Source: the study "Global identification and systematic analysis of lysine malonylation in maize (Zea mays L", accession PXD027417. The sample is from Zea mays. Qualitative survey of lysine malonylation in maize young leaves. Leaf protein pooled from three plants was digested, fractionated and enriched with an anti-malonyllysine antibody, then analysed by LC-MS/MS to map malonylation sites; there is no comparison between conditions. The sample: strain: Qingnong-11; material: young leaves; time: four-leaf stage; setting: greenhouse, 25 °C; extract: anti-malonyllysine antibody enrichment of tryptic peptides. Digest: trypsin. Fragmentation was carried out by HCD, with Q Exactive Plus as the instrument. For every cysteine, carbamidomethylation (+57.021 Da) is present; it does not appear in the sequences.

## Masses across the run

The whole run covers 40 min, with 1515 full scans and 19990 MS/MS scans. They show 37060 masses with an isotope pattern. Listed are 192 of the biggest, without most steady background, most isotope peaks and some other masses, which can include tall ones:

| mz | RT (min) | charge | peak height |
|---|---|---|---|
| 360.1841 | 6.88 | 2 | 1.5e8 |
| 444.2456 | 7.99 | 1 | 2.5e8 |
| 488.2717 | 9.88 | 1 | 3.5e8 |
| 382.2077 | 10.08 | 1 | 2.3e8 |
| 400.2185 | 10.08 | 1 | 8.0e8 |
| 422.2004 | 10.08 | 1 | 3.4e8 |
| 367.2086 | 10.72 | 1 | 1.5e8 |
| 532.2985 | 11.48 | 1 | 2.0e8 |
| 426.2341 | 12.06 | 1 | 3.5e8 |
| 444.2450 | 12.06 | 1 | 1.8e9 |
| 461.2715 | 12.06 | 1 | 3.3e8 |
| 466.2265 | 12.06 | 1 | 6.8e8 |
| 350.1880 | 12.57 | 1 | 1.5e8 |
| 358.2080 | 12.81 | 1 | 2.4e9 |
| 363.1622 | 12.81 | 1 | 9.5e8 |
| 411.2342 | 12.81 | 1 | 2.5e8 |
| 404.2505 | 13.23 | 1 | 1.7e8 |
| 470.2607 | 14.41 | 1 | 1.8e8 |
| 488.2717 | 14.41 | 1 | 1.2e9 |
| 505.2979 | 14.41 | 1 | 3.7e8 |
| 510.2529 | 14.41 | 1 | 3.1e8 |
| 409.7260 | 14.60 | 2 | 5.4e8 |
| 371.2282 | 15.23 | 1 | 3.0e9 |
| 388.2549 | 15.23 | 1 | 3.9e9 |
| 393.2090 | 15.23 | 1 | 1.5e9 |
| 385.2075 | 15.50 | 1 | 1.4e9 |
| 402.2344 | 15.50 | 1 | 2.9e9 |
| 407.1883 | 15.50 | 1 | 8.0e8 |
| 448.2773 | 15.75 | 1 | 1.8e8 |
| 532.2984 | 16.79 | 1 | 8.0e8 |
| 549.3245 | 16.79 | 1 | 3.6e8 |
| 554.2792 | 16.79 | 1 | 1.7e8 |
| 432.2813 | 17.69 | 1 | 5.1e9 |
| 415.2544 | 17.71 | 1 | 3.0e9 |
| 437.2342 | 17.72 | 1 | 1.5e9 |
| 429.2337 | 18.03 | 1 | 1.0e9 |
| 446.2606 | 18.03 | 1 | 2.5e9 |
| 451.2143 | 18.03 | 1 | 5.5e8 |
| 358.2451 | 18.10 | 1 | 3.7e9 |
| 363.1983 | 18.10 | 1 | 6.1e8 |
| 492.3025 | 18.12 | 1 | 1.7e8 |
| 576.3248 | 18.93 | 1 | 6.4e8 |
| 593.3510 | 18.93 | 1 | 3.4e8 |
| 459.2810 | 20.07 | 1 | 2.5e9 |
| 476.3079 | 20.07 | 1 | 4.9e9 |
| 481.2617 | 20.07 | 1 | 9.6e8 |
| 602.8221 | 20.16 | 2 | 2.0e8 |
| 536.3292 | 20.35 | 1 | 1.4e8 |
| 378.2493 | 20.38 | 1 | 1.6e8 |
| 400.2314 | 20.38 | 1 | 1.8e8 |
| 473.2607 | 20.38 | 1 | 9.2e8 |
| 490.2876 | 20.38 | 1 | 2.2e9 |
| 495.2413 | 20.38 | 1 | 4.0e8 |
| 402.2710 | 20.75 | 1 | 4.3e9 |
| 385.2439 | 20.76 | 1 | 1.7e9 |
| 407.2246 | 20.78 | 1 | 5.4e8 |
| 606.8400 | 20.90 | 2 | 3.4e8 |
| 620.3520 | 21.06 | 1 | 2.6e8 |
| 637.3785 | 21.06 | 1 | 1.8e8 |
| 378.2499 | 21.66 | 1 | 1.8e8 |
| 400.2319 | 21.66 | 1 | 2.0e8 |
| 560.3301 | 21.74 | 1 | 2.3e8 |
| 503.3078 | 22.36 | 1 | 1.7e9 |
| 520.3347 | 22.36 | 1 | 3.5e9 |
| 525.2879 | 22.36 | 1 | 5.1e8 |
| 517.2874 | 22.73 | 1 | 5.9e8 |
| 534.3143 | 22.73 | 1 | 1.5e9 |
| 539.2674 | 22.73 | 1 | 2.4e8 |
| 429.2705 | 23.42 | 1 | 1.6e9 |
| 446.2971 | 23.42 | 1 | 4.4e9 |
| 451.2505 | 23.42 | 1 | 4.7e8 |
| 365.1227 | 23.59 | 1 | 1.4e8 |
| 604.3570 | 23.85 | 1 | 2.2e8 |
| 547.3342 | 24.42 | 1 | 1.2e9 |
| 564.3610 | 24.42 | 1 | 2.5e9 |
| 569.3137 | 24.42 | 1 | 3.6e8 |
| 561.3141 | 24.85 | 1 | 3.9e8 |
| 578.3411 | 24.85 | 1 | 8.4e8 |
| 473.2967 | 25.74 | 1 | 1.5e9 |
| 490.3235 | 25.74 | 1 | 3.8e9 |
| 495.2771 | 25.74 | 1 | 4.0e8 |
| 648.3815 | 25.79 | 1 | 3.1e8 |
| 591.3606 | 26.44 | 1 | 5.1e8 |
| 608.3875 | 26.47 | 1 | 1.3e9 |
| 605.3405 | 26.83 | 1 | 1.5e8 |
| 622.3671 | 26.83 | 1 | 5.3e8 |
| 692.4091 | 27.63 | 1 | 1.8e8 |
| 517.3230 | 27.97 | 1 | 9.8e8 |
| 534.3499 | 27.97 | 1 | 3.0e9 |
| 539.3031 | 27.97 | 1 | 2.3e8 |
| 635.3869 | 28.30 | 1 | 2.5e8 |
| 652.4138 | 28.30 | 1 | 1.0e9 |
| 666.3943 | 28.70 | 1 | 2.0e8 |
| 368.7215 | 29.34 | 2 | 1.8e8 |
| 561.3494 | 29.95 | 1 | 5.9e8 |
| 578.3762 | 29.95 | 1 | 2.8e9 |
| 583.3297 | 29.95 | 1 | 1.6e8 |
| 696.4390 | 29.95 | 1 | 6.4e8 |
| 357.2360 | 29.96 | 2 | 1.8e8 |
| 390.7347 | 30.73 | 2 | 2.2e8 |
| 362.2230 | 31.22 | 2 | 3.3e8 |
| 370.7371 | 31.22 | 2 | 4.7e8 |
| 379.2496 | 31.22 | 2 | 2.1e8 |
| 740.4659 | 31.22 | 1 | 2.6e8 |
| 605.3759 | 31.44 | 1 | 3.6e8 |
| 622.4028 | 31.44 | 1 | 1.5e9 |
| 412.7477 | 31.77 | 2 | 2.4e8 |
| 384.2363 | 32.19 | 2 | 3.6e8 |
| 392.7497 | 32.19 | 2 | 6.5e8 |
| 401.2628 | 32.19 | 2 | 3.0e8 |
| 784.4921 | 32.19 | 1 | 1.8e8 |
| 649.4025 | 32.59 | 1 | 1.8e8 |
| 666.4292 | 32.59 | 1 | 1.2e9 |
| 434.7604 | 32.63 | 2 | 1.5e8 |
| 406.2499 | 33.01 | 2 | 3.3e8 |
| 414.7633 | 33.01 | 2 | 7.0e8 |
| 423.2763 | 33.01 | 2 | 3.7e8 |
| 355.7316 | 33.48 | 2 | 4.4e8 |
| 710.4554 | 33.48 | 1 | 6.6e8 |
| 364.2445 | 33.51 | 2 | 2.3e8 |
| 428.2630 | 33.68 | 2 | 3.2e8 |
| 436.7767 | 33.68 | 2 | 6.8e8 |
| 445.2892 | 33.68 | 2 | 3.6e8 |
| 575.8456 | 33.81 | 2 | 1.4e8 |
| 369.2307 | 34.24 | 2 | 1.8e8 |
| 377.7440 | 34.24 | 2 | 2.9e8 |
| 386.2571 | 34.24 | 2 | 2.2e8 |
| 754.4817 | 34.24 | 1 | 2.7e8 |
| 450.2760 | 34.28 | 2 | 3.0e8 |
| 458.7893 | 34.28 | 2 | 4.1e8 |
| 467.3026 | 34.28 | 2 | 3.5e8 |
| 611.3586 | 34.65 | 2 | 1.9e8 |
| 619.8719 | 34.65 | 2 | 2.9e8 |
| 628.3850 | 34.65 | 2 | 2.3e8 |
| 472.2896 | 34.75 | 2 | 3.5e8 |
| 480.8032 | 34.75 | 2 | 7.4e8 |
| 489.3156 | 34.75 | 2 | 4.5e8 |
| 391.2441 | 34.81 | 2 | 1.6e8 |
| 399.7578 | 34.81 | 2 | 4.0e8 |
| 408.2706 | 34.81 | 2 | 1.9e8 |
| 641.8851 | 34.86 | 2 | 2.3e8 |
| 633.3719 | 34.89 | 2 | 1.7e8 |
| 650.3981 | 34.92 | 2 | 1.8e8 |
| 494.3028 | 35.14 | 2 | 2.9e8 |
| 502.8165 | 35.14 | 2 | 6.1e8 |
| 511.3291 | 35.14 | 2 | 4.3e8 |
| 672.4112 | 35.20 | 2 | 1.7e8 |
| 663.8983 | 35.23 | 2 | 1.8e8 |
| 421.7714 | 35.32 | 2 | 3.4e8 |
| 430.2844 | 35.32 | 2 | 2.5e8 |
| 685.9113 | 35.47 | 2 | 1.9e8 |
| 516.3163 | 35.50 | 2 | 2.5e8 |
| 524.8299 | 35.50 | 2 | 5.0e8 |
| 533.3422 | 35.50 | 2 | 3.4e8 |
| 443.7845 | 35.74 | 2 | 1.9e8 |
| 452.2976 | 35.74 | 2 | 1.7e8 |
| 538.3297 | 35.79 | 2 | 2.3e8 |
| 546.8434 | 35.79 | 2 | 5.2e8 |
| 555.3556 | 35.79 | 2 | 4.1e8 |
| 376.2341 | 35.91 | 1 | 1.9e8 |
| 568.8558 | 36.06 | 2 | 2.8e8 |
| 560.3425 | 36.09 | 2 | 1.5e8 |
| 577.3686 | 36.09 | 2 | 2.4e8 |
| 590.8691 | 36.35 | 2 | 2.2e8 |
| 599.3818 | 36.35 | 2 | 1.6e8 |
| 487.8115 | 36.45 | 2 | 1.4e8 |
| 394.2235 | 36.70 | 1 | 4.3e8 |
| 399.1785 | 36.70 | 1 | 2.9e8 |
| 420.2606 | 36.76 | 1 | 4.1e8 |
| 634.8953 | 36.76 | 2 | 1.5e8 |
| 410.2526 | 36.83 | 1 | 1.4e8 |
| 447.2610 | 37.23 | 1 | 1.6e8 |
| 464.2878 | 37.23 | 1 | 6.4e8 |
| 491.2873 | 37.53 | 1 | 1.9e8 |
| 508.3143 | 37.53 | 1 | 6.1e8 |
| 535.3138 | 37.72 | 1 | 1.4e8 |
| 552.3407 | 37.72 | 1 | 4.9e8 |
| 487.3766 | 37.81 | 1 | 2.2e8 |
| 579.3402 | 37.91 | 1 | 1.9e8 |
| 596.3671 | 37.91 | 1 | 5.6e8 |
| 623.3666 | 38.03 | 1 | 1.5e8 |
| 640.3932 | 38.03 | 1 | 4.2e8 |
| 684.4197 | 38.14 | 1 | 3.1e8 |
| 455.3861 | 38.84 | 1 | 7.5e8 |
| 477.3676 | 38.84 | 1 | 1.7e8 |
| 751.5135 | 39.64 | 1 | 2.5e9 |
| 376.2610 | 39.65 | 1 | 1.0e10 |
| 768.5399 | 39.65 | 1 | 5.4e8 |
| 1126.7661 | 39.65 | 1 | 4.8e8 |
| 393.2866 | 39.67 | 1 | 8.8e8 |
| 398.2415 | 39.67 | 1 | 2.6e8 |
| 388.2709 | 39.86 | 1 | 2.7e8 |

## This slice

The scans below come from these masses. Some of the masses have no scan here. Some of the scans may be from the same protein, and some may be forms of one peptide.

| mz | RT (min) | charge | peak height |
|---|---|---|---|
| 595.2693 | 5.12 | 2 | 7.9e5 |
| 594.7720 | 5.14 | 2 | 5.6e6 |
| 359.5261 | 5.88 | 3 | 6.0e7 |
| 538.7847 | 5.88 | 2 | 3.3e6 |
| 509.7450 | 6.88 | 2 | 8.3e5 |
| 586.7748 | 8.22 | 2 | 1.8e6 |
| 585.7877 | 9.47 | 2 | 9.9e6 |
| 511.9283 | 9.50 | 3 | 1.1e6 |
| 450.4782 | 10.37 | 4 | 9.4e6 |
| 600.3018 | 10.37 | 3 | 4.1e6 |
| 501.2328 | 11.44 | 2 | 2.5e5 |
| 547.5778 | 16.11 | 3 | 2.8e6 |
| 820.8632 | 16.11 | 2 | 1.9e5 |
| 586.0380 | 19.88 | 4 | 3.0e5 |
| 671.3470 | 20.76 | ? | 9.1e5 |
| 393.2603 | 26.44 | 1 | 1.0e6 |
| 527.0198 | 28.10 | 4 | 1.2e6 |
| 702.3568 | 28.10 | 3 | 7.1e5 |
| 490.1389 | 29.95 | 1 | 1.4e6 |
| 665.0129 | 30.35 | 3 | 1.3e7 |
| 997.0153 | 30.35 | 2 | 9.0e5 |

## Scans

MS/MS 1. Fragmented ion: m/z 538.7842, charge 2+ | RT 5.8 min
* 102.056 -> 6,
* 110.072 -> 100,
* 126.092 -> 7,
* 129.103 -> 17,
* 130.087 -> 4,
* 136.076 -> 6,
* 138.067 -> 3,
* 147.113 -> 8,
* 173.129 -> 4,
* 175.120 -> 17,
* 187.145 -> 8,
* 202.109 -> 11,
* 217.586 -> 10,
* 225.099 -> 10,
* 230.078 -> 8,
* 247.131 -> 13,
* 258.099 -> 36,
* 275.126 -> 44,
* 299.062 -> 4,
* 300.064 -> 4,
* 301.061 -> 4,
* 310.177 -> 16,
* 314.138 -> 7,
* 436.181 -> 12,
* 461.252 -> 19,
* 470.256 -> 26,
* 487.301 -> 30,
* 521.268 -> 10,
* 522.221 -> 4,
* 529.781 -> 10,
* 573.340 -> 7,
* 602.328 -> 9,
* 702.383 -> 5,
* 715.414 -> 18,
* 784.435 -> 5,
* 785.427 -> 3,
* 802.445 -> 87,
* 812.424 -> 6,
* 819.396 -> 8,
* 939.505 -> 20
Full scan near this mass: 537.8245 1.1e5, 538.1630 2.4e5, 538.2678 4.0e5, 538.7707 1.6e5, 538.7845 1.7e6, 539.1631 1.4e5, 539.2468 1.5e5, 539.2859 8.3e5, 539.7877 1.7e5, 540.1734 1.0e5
What each peak is:
m/z 175.120: y1
m/z 487.301: y4
m/z 602.328: y5
m/z 715.414: y6
m/z 802.445: y7
m/z 939.505: y8
m/z 470.256: y8^2
m/z 275.126: b2
m/z 784.435: y7-H2O
m/z 461.252: y8-H2O^2
m/z 247.131: a2
m/z 529.781: prec-H2O^2
m/z 225.099: int. HS
m/z 110.072: imm H
m/z 785.427: y7-H2O+i
Proposed sequence: HHSIDAQLR (99%)
Protein: Phosphoenolpyruvate carboxylase 1 (PEP1, P04711)

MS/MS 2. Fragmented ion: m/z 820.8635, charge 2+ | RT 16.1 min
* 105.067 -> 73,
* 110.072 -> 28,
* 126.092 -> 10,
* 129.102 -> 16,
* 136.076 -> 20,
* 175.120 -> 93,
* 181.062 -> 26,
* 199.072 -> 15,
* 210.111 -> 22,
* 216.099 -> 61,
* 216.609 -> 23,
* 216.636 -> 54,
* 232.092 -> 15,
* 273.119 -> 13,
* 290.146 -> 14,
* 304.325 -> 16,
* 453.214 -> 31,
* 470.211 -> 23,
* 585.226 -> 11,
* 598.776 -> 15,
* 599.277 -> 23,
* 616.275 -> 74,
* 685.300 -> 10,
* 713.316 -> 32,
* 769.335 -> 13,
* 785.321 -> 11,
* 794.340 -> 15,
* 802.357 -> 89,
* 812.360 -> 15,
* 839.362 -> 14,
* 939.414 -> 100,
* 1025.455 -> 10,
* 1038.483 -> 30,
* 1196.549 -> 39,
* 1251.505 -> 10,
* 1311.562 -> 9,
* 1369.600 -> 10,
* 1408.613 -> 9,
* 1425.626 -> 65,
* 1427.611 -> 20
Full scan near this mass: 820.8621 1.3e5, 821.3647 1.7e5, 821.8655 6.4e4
What each peak is:
m/z 175.120: y1
m/z 290.146: y2
m/z 453.214: y3
m/z 616.275: y4
m/z 802.357: y5
m/z 939.414: y6
m/z 1038.483: y7
m/z 1196.549: y9
m/z 598.776: y9^2
m/z 1311.562: y10
m/z 1425.626: y12
m/z 713.316: y12^2
m/z 216.099: b2
m/z 273.119: b3
m/z 839.362: b9
m/z 1025.455: b10
m/z 785.321: y5-NH3
m/z 1408.613: y12-NH3
m/z 199.072: b2-NH3
m/z 585.226: b7-H2O
m/z 812.360: prec-NH3^2
m/z 110.072: imm H
m/z 136.076: imm Y
Proposed sequence: SQGGDGTVHWYYDR (99%)
Protein: Photosynthetic NDH subunit of subcomplex B 4 chloroplastic (ZEAMMB73_Zm00001d018030, A0A1D6HK95)

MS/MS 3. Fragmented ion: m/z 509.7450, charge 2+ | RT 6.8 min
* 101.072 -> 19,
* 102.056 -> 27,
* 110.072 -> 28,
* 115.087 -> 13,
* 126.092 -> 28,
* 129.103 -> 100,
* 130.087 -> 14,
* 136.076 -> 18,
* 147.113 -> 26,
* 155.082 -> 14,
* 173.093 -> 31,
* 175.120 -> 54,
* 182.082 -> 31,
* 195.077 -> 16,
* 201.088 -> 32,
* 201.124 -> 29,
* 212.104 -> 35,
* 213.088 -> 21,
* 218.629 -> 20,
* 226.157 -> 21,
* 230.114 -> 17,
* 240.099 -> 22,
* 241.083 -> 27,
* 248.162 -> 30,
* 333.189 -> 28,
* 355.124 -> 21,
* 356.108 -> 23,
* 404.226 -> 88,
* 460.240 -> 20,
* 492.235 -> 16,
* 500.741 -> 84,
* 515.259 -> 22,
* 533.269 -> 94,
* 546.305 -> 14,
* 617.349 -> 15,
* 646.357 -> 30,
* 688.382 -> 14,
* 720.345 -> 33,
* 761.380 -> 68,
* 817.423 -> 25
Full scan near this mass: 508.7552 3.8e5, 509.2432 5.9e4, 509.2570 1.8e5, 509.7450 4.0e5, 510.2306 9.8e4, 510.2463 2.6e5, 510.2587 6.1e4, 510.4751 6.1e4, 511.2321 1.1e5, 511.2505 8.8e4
What each peak is:
m/z 175.120: y1
m/z 333.189: y3
m/z 404.226: y4
m/z 533.269: y5
m/z 646.357: y6
m/z 761.380: y7
m/z 515.259: y5-H2O
m/z 240.099: b2-H2O
m/z 241.083: b2-NH3
m/z 355.124: b3-H2O
m/z 356.108: b3-NH3
m/z 101.072: a1
m/z 230.114: a2
m/z 500.741: prec-H2O^2
m/z 173.093: int. EA-CO
m/z 201.088: int. EA
m/z 102.056: imm E
Proposed sequence: QEDLEASAR (99%)
Protein: Photosynthetic NDH subunit of subcomplex B 4 chloroplastic (ZEAMMB73_Zm00001d018030, A0A1D6HK95)

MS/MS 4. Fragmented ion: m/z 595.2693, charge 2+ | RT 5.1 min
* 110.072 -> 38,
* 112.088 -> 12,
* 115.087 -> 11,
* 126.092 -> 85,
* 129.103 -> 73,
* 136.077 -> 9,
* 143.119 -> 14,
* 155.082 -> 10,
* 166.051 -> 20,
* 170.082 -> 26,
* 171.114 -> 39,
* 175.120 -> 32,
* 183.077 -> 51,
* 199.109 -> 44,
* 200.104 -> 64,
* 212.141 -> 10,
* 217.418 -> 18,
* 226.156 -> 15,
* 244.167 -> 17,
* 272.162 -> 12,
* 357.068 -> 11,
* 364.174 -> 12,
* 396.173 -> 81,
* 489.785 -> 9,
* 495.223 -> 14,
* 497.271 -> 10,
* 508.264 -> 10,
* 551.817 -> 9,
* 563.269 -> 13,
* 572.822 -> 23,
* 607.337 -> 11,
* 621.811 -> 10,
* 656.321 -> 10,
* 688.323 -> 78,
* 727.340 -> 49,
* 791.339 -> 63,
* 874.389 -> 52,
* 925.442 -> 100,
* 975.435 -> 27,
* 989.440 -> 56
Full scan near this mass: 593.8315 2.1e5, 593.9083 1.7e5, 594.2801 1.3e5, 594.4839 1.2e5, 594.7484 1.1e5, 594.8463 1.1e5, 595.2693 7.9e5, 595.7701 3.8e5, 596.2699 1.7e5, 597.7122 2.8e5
What each peak is:
m/z 175.120: y1
m/z 791.339: y6
m/z 396.173: y6^2
m/z 989.440: y8
m/z 495.223: y8^2
m/z 200.104: b2
m/z 727.340: y6-CH4SO
m/z 364.174: y6-CH4SO^2
m/z 925.442: y8-CH4SO
m/z 183.077: b2-NH3
m/z 112.088: imm R-NH3
Proposed sequence: AQPTPQDEM[+15.9949]R with an M+1 precursor (55%)
Protein: a variant or close relative of Phosphoenolpyruvate carboxylase 1 (PEP1, P04711), if the peptide is right

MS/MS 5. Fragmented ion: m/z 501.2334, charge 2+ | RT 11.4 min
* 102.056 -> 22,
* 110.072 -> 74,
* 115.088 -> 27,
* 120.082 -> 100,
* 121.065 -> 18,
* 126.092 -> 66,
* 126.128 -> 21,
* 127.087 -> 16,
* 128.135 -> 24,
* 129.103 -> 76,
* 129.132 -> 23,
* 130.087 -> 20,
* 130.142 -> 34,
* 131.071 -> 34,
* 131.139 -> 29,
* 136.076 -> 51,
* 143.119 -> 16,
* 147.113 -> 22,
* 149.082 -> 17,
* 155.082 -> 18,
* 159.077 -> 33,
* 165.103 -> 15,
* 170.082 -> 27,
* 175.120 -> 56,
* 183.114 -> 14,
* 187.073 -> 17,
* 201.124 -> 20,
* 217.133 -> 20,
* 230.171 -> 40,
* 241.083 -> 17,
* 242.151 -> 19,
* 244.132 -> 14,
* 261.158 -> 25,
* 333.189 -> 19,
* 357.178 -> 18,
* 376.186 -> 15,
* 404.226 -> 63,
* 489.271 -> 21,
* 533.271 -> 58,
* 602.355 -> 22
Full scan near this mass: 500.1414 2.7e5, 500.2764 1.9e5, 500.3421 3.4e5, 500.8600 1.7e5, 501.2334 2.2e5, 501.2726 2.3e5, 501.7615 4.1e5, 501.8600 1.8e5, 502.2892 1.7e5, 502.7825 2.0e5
Compared with scan 3, this peptide measures about 17.02 Da lighter. The peaks in common include scan 3's y1, y3, y4 and y5.
What each peak is:
m/z 175.120: y1
m/z 333.189: y3
m/z 404.226: y4
m/z 533.271: y5
m/z 241.083: b2
m/z 102.056: imm E
Proposed sequence: [-17.0265]-QEDLEASAR (99%)
Protein: Photosynthetic NDH subunit of subcomplex B 4 chloroplastic (ZEAMMB73_Zm00001d018030, A0A1D6HK95)

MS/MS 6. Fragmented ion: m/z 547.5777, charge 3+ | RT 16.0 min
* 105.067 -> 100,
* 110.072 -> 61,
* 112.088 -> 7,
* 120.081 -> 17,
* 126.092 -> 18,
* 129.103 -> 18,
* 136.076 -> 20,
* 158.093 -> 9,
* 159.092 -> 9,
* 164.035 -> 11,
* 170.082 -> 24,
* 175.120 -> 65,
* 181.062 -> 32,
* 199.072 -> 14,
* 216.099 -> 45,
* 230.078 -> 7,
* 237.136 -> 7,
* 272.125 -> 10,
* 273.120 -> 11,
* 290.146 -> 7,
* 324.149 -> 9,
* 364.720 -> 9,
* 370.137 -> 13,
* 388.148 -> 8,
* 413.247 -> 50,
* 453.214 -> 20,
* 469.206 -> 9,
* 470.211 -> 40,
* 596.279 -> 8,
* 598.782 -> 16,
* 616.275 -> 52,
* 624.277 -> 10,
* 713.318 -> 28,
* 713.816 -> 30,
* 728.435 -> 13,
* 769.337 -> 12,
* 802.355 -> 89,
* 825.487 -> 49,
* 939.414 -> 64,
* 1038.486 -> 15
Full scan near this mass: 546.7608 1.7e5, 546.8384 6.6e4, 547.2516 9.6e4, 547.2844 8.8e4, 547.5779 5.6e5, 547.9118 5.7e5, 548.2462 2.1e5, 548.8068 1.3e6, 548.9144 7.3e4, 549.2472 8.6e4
The same neutral mass as scan 2, at another charge and at about the same time. The peaks in common include that scan's y2, y3, y4, y5, y6, y7, y9^2 and y12^2.
What each peak is:
m/z 175.120: y1
m/z 290.146: y2
m/z 453.214: y3
m/z 616.275: y4
m/z 802.355: y5
m/z 939.414: y6
m/z 470.211: y6^2
m/z 1038.486: y7
m/z 598.782: y9^2
m/z 713.318: y12^2
m/z 216.099: b2
m/z 273.120: b3
m/z 158.093: y1-NH3
m/z 199.072: b2-NH3
m/z 230.078: int. GGD
m/z 237.136: int. VH
m/z 324.149: int. HW
m/z 110.072: imm H
m/z 112.088: imm R-NH3
m/z 136.076: imm Y
m/z 159.092: imm W
m/z 713.816: y12^2+i
Proposed sequence: SQGGDGTVHWYYDR (99%)
Protein: Photosynthetic NDH subunit of subcomplex B 4 chloroplastic (ZEAMMB73_Zm00001d018030, A0A1D6HK95)

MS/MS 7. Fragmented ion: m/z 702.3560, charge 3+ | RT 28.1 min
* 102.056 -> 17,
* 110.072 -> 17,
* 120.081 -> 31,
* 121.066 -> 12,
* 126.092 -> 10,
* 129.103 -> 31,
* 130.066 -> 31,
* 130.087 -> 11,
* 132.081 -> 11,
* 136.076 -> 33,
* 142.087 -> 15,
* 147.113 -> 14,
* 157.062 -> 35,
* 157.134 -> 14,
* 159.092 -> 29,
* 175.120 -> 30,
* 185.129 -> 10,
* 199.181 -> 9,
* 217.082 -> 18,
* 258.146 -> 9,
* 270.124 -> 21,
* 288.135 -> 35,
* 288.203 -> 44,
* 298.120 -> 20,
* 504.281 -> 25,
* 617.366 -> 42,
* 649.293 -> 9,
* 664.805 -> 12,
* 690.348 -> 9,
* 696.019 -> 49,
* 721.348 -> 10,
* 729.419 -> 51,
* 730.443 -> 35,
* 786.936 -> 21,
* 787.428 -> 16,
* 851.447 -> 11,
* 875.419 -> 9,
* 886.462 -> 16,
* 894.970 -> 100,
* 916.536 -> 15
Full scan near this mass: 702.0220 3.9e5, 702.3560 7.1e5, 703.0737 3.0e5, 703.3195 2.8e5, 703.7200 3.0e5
What each peak is:
m/z 175.120: y1
m/z 288.203: y2
m/z 504.281: y4
m/z 617.366: y5
m/z 730.443: y6
m/z 916.536: y7
m/z 729.419: y11^2
m/z 786.936: y12^2
m/z 851.447: y13^2
m/z 894.970: y14^2
m/z 886.462: y14-NH3^2
m/z 298.120: b2-H2O
m/z 102.056: a1
m/z 288.135: a2
m/z 696.019: prec-H2O^3
m/z 217.082: int. SE
m/z 159.092: imm W
m/z 787.428: y12^2+i
Proposed sequence: EWSEDKRQEWLLSELR with an M+1 precursor (99%)
Protein: a variant or close relative of Phosphoenolpyruvate carboxylase 1 (PEP1, P04711)

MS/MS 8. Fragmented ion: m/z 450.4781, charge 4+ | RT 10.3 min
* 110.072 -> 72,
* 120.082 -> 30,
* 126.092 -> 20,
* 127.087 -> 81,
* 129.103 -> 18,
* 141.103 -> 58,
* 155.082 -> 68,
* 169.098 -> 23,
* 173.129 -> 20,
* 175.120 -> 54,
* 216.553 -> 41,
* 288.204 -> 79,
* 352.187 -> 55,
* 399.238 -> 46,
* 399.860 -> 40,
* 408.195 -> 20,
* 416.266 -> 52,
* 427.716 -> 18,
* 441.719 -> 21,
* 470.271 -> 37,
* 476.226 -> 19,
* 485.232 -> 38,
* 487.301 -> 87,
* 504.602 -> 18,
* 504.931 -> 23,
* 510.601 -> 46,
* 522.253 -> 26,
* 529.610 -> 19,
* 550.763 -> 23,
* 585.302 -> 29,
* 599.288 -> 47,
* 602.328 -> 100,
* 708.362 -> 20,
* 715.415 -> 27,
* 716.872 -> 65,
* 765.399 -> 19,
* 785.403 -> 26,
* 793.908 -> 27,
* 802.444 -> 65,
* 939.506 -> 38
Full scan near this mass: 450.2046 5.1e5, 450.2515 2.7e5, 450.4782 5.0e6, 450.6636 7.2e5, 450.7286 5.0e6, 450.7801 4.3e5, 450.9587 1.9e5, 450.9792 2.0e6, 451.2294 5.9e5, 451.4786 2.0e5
Compared with scan 1, the neutral mass is about 722.33 Da heavier. The peaks in common include scan 1's y1, y4, y5, y6, y7 and y8.
What each peak is:
m/z 175.120: y1
m/z 288.204: y2
m/z 416.266: y3
m/z 487.301: y4
m/z 602.328: y5
m/z 715.415: y6
m/z 802.444: y7
m/z 939.506: y8
m/z 169.098: b2
m/z 599.288: b11^2
m/z 399.860: b11^3
m/z 399.238: y3-NH3
m/z 585.302: y5-NH3
m/z 141.103: a2
m/z 127.087: int. PG-CO
m/z 155.082: int. PG
m/z 110.072: imm H
Proposed sequence: APGPGEK[+86.0004]HHSIDAQLR (99%)
Protein: Phosphoenolpyruvate carboxylase 1 (PEP1, P04711)

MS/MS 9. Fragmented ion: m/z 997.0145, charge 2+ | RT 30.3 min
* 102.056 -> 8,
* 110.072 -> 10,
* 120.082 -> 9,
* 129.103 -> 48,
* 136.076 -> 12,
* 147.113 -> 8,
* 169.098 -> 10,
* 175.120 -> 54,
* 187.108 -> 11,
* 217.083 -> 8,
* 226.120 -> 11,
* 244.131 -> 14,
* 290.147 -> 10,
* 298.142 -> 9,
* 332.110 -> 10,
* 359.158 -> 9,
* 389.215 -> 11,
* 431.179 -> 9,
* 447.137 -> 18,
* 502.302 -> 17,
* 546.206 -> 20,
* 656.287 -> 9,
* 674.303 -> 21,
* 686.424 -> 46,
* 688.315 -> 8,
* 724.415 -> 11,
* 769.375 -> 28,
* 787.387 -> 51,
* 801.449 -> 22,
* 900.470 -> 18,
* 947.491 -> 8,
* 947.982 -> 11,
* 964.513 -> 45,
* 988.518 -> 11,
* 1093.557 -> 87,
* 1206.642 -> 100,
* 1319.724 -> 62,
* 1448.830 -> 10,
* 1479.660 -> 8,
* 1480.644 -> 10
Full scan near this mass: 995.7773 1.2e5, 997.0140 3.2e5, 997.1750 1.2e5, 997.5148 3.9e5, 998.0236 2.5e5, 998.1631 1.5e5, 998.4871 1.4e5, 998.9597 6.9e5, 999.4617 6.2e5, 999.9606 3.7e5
What each peak is:
m/z 175.120: y1
m/z 290.147: y2
m/z 389.215: y3
m/z 502.302: y4
m/z 686.424: y6
m/z 801.449: y7
m/z 964.513: y8
m/z 1093.557: y9
m/z 1206.642: y10
m/z 1319.724: y11
m/z 724.415: y12^2
m/z 187.108: b2
m/z 431.179: b4
m/z 546.206: b5
m/z 674.303: b6
m/z 787.387: b7
m/z 900.470: b8
m/z 169.098: b2-H2O
m/z 298.142: b3-H2O
m/z 656.287: b6-H2O
m/z 769.375: b7-H2O
m/z 217.083: int. SE
m/z 244.131: int. DK
m/z 332.110: int. SED
m/z 359.158: int. DDK
m/z 447.137: int. SEDD
m/z 102.056: imm E
m/z 136.076: imm Y
Proposed sequence: VSEDDKLIEYDALLVDR (99%)
Protein: Phosphoenolpyruvate carboxylase 1 (PEP1, P04711)

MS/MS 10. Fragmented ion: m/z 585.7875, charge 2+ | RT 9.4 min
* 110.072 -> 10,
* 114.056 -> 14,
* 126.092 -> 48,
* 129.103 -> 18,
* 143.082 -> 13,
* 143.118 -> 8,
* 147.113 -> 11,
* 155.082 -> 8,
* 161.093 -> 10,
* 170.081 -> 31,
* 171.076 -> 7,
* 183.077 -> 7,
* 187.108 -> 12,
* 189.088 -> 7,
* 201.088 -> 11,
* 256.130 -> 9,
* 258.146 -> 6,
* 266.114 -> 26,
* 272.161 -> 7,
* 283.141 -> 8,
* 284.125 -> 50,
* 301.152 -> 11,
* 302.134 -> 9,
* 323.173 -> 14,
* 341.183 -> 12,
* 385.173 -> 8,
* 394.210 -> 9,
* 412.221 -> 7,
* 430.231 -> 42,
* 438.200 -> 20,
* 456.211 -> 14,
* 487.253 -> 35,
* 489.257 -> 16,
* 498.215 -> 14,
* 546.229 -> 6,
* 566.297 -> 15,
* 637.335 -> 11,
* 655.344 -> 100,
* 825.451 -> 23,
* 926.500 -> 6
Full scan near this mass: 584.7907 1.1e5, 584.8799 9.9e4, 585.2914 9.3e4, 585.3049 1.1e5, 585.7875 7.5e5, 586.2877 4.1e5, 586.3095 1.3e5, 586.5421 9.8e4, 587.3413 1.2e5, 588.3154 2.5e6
What each peak is:
m/z 147.113: y1
m/z 430.231: y4
m/z 487.253: y5
m/z 655.344: y7
m/z 114.056: b1
m/z 201.088: b2
m/z 302.134: b3
m/z 129.103: y1-H2O
m/z 258.146: y2-H2O
m/z 412.221: y4-H2O
m/z 566.297: y6-H2O
m/z 637.335: y7-H2O
m/z 183.077: b2-H2O
m/z 284.125: b3-H2O
m/z 155.082: int. PG
m/z 161.093: int. ST-CO
m/z 171.076: int. ST-H2O
m/z 189.088: int. ST
m/z 323.173: int. APGP
m/z 438.200: int. PGPGE
Proposed sequence: [+42.0106]-ASTK[+86.0004]APGPGEK (99%)
Protein: Phosphoenolpyruvate carboxylase 1 (PEP1, P04711)

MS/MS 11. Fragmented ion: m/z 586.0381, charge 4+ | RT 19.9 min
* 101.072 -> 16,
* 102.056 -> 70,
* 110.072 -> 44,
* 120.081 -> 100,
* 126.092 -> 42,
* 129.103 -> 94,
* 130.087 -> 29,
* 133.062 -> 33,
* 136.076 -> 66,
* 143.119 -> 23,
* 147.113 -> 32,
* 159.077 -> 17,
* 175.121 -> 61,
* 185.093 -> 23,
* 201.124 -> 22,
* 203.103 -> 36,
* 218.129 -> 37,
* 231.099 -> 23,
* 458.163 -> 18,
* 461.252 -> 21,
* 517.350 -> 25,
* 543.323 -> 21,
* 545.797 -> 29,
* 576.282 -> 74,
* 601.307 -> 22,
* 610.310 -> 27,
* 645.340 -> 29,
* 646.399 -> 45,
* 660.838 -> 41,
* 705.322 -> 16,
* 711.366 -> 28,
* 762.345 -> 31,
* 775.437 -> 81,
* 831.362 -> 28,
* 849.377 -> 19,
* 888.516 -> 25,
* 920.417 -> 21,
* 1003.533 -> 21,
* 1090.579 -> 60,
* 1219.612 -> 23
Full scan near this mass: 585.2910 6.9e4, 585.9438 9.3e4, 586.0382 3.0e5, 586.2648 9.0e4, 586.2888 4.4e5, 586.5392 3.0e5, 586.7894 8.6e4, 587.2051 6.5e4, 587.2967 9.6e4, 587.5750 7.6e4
What each peak is:
m/z 175.121: y1
m/z 517.350: y4
m/z 646.399: y5
m/z 775.437: y6
m/z 888.516: y7
m/z 1003.533: y8
m/z 1090.579: y9
m/z 545.797: y9^2
m/z 1219.612: y10
m/z 610.310: y10^2
m/z 660.838: y11^2
m/z 711.366: y12^2
m/z 461.252: b5
m/z 576.282: b6
m/z 705.322: b7
m/z 762.345: b8
m/z 849.377: b9
m/z 920.417: b10
m/z 601.307: y10-H2O^2
m/z 831.362: b9-H2O
m/z 159.077: int. SA
m/z 185.093: int. TT-H2O
m/z 203.103: int. TT
m/z 231.099: int. TE
m/z 102.056: imm E
m/z 120.081: imm F
Proposed sequence: KGGFADEGSATTESDIEETLKR (99%)
Protein: Phosphoenolpyruvate carboxylase 1 (PEP1, P04711)

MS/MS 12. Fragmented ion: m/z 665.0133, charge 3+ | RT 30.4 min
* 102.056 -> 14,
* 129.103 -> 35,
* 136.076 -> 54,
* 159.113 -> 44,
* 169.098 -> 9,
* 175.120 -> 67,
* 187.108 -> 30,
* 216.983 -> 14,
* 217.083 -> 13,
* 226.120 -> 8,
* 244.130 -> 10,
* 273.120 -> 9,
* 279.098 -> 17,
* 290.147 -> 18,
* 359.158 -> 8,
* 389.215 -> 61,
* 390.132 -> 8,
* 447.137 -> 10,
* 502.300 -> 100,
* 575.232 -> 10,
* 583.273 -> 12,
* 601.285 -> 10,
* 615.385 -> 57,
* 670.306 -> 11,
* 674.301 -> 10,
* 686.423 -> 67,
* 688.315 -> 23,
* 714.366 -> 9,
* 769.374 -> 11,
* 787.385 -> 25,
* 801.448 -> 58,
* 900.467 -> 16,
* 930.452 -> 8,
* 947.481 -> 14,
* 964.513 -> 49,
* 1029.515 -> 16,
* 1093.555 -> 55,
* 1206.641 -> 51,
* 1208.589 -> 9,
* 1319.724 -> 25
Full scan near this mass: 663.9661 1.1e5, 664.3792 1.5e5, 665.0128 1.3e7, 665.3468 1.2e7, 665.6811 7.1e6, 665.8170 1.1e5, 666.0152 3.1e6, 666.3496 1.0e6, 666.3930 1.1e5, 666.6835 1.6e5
The same neutral mass as scan 9, at another charge and at about the same time. Shared peaks include scan 9's y3, y4, y6, y7, y8, y9, y10 and y11.
What each peak is:
m/z 175.120: y1
m/z 290.147: y2
m/z 389.215: y3
m/z 502.300: y4
m/z 615.385: y5
m/z 686.423: y6
m/z 801.448: y7
m/z 964.513: y8
m/z 1093.555: y9
m/z 1206.641: y10
m/z 1319.724: y11
m/z 947.481: y16^2
m/z 187.108: b2
m/z 674.301: b6
m/z 787.385: b7
m/z 900.467: b8
m/z 1029.515: b9
m/z 273.120: y2-NH3
m/z 169.098: b2-H2O
m/z 769.374: b7-H2O
m/z 159.113: a2
m/z 217.083: int. SE
m/z 244.130: int. DK
m/z 279.098: int. YD
m/z 359.158: int. DDK
m/z 447.137: int. SEDD
m/z 102.056: imm E
m/z 136.076: imm Y
Proposed sequence: VSEDDKLIEYDALLVDR (99%)
Protein: Phosphoenolpyruvate carboxylase 1 (PEP1, P04711)

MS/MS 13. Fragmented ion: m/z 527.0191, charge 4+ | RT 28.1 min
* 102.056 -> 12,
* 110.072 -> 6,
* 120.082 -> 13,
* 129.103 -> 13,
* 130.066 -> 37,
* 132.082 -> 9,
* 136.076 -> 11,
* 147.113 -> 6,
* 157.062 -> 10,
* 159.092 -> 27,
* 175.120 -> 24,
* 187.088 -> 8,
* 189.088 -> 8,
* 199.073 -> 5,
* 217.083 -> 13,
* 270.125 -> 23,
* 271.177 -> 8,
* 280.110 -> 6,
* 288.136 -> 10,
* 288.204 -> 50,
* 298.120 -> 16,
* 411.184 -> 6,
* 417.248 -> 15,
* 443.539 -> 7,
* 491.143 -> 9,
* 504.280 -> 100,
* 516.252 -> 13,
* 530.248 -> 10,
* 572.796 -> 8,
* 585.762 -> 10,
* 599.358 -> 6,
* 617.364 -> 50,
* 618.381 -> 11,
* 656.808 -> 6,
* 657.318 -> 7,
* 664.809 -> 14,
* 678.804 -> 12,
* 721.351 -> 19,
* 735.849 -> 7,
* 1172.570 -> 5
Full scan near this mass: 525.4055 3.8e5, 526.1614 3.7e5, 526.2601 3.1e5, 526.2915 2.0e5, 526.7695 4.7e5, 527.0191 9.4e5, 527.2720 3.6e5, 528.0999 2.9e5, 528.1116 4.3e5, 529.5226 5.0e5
What each peak is:
m/z 175.120: y1
m/z 288.204: y2
m/z 417.248: y3
m/z 504.280: y4
m/z 617.364: y5
m/z 530.248: b8^2
m/z 271.177: y2-NH3
m/z 599.358: y5-H2O
m/z 298.120: b2-H2O
m/z 585.762: b9-H2O^2
m/z 678.804: b10-H2O^2
m/z 102.056: a1
m/z 288.136: a2
m/z 189.088: int. SE-CO
m/z 199.073: int. SE-H2O
m/z 217.083: int. SE
m/z 159.092: imm W
Proposed sequence: EWSEDKRQEWLLSELR with an M+1 precursor (90%)
Protein: a variant or close relative of Phosphoenolpyruvate carboxylase 1 (PEP1, P04711)

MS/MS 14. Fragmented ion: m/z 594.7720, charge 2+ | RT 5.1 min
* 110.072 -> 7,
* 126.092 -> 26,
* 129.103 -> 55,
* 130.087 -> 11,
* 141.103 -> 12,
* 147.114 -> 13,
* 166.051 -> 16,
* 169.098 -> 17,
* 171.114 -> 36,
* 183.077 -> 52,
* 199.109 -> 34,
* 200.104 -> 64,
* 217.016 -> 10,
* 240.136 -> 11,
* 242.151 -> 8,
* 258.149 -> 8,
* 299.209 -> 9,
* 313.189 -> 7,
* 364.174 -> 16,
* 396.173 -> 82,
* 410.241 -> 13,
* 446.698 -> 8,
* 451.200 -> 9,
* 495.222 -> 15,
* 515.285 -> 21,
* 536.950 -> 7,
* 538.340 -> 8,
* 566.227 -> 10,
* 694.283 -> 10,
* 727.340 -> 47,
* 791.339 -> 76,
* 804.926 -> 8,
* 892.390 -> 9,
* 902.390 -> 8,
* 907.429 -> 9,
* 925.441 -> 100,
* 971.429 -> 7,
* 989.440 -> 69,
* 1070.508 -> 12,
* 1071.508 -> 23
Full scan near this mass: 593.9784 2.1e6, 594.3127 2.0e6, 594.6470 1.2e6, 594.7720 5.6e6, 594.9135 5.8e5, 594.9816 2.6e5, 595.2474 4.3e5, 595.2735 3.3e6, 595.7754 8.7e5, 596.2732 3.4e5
What each peak is:
m/z 451.200: y3
m/z 566.227: y4
m/z 694.283: y5
m/z 791.339: y6
m/z 396.173: y6^2
m/z 892.390: y7
m/z 446.698: y7^2
m/z 989.440: y8
m/z 495.222: y8^2
m/z 200.104: b2
m/z 727.340: y6-CH4SO
m/z 364.174: y6-CH4SO^2
m/z 925.441: y8-CH4SO
m/z 971.429: y8-H2O
m/z 183.077: b2-NH3
m/z 171.114: int. PT-CO
m/z 199.109: int. PT
Proposed sequence: AQPTPQDEM[+15.9949]R (99%)
Protein: a variant or close relative of Phosphoenolpyruvate carboxylase 1 (PEP1, P04711)

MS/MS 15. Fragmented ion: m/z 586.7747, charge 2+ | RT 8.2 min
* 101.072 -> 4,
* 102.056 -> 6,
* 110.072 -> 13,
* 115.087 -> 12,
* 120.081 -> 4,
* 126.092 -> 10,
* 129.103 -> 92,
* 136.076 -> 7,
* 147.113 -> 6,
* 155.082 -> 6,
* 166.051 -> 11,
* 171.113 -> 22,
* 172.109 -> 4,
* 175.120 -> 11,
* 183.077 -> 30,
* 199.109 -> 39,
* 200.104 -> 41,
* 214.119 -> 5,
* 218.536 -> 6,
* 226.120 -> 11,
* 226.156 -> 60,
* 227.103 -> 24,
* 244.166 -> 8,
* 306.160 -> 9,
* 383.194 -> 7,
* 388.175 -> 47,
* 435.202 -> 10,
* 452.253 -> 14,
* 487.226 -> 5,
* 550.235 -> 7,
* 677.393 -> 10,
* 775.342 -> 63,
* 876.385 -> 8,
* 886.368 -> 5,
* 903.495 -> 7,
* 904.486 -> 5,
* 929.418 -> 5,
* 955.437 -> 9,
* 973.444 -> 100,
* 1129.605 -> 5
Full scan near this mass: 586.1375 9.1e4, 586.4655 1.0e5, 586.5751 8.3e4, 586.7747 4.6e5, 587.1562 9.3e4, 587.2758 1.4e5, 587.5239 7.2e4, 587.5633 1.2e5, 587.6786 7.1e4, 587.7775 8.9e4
Relative to scan 14, the neutral mass is about 15.99 Da lighter. The peaks in common include that scan's b2. Moved by the same mass, divided by the ion's charge: that scan's y3 to 435.202, y4 to 550.235, y6 to 775.342, y6^2 to 388.175, y7 to 876.385.
What each peak is:
m/z 175.120: y1
m/z 306.160: y2
m/z 435.202: y3
m/z 550.235: y4
m/z 775.342: y6
m/z 388.175: y6^2
m/z 876.385: y7
m/z 973.444: y8
m/z 487.226: y8^2
m/z 200.104: b2
m/z 955.437: y8-H2O
m/z 183.077: b2-NH3
m/z 172.109: a2
m/z 171.113: int. PT-CO
m/z 199.109: int. PT
m/z 226.120: int. QP
m/z 101.072: imm Q
m/z 102.056: imm E
Proposed sequence: AQPTPQDEMR (99%)
Protein: a variant or close relative of Phosphoenolpyruvate carboxylase 1 (PEP1, P04711)

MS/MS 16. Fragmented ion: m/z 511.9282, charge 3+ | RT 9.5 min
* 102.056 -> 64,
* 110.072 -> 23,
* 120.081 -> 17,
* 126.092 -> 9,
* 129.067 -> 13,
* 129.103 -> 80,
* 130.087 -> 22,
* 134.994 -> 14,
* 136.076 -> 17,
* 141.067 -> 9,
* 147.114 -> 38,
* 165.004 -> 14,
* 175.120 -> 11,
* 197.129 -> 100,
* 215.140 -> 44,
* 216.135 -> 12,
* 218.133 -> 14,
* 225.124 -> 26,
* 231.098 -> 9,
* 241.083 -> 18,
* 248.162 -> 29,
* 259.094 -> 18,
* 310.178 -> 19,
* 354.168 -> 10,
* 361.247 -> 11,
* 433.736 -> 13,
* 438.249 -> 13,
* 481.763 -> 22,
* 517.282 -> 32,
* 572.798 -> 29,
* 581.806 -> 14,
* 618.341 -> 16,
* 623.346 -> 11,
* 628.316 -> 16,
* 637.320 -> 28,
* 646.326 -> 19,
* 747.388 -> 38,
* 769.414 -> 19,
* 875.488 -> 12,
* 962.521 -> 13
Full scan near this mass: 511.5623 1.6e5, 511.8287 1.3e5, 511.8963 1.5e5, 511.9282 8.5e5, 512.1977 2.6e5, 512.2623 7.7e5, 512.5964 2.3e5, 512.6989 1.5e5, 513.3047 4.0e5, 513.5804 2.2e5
What each peak is:
m/z 147.114: y1
m/z 248.162: y2
m/z 361.247: y3
m/z 747.388: y6
m/z 875.488: y7
m/z 438.249: y7^2
m/z 962.521: y8
m/z 481.763: y8^2
m/z 517.282: y9^2
m/z 581.806: y10^2
m/z 646.326: y11^2
m/z 129.103: y1-H2O
m/z 130.087: y1-NH3
m/z 572.798: y10-H2O^2
m/z 637.320: y11-H2O^2
m/z 225.124: b2-H2O
m/z 354.168: b3-H2O
m/z 102.056: a1
m/z 215.140: a2
m/z 216.135: int. SK
m/z 231.098: int. EE-CO
m/z 241.083: int. EE-H2O
m/z 259.094: int. EE
Proposed sequence: ELEEASKEEQLTK (99%)
Protein: Photosynthetic NDH subunit of subcomplex B 4 chloroplastic (ZEAMMB73_Zm00001d018030, A0A1D6HK95)

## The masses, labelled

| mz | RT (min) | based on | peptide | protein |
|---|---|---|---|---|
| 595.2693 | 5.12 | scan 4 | AQPTPQDEM[+15.9949]R with an M+1 precursor (uncertain) | a variant or close relative of PEP1, if the peptide is right |
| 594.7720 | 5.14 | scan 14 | AQPTPQDEM[+15.9949]R | a variant or close relative of PEP1 |
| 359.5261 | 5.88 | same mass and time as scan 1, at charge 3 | HHSIDAQLR | PEP1 |
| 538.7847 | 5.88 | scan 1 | HHSIDAQLR | PEP1 |
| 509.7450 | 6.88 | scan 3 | QEDLEASAR | Photosynthetic NDH subunit of subcomplex B 4 chloroplastic (A0A1D6HK95) |
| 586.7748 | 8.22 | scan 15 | AQPTPQDEMR | a variant or close relative of PEP1 |
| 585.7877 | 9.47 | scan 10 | [+42.0106]-ASTK[+86.0004]APGPGEK | PEP1 |
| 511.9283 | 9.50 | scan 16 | ELEEASKEEQLTK | Photosynthetic NDH subunit of subcomplex B 4 chloroplastic (A0A1D6HK95) |
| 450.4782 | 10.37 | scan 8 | APGPGEK[+86.0004]HHSIDAQLR | PEP1 |
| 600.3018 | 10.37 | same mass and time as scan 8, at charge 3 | APGPGEK[+86.0004]HHSIDAQLR | PEP1 |
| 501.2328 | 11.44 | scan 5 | [-17.0265]-QEDLEASAR | Photosynthetic NDH subunit of subcomplex B 4 chloroplastic (A0A1D6HK95) |
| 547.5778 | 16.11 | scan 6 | SQGGDGTVHWYYDR | Photosynthetic NDH subunit of subcomplex B 4 chloroplastic (A0A1D6HK95) |
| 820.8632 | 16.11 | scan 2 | SQGGDGTVHWYYDR | Photosynthetic NDH subunit of subcomplex B 4 chloroplastic (A0A1D6HK95) |
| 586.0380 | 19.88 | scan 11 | KGGFADEGSATTESDIEETLKR | PEP1 |
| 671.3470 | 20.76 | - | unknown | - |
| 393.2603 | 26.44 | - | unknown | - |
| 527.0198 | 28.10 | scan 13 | EWSEDKRQEWLLSELR with an M+1 precursor | a variant or close relative of PEP1 |
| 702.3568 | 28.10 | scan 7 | EWSEDKRQEWLLSELR with an M+1 precursor | a variant or close relative of PEP1 |
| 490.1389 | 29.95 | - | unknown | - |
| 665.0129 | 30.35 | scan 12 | VSEDDKLIEYDALLVDR | PEP1 |
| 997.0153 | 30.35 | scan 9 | VSEDDKLIEYDALLVDR | PEP1 |

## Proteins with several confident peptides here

- Scans 1, 7, 8, 9, 10, 11, 12, 13, 14 and 15: 7 peptides of Phosphoenolpyruvate carboxylase 1 (PEP1, P04711) or of its close relatives. Scan 4 may belong here too.
- Scans 2, 3, 5, 6 and 16: 3 peptides of Photosynthetic NDH subunit of subcomplex B 4 chloroplastic (ZEAMMB73_Zm00001d018030, A0A1D6HK95). These scans cover residues 184-197, 234-242 and 263-275 of its 275 residues.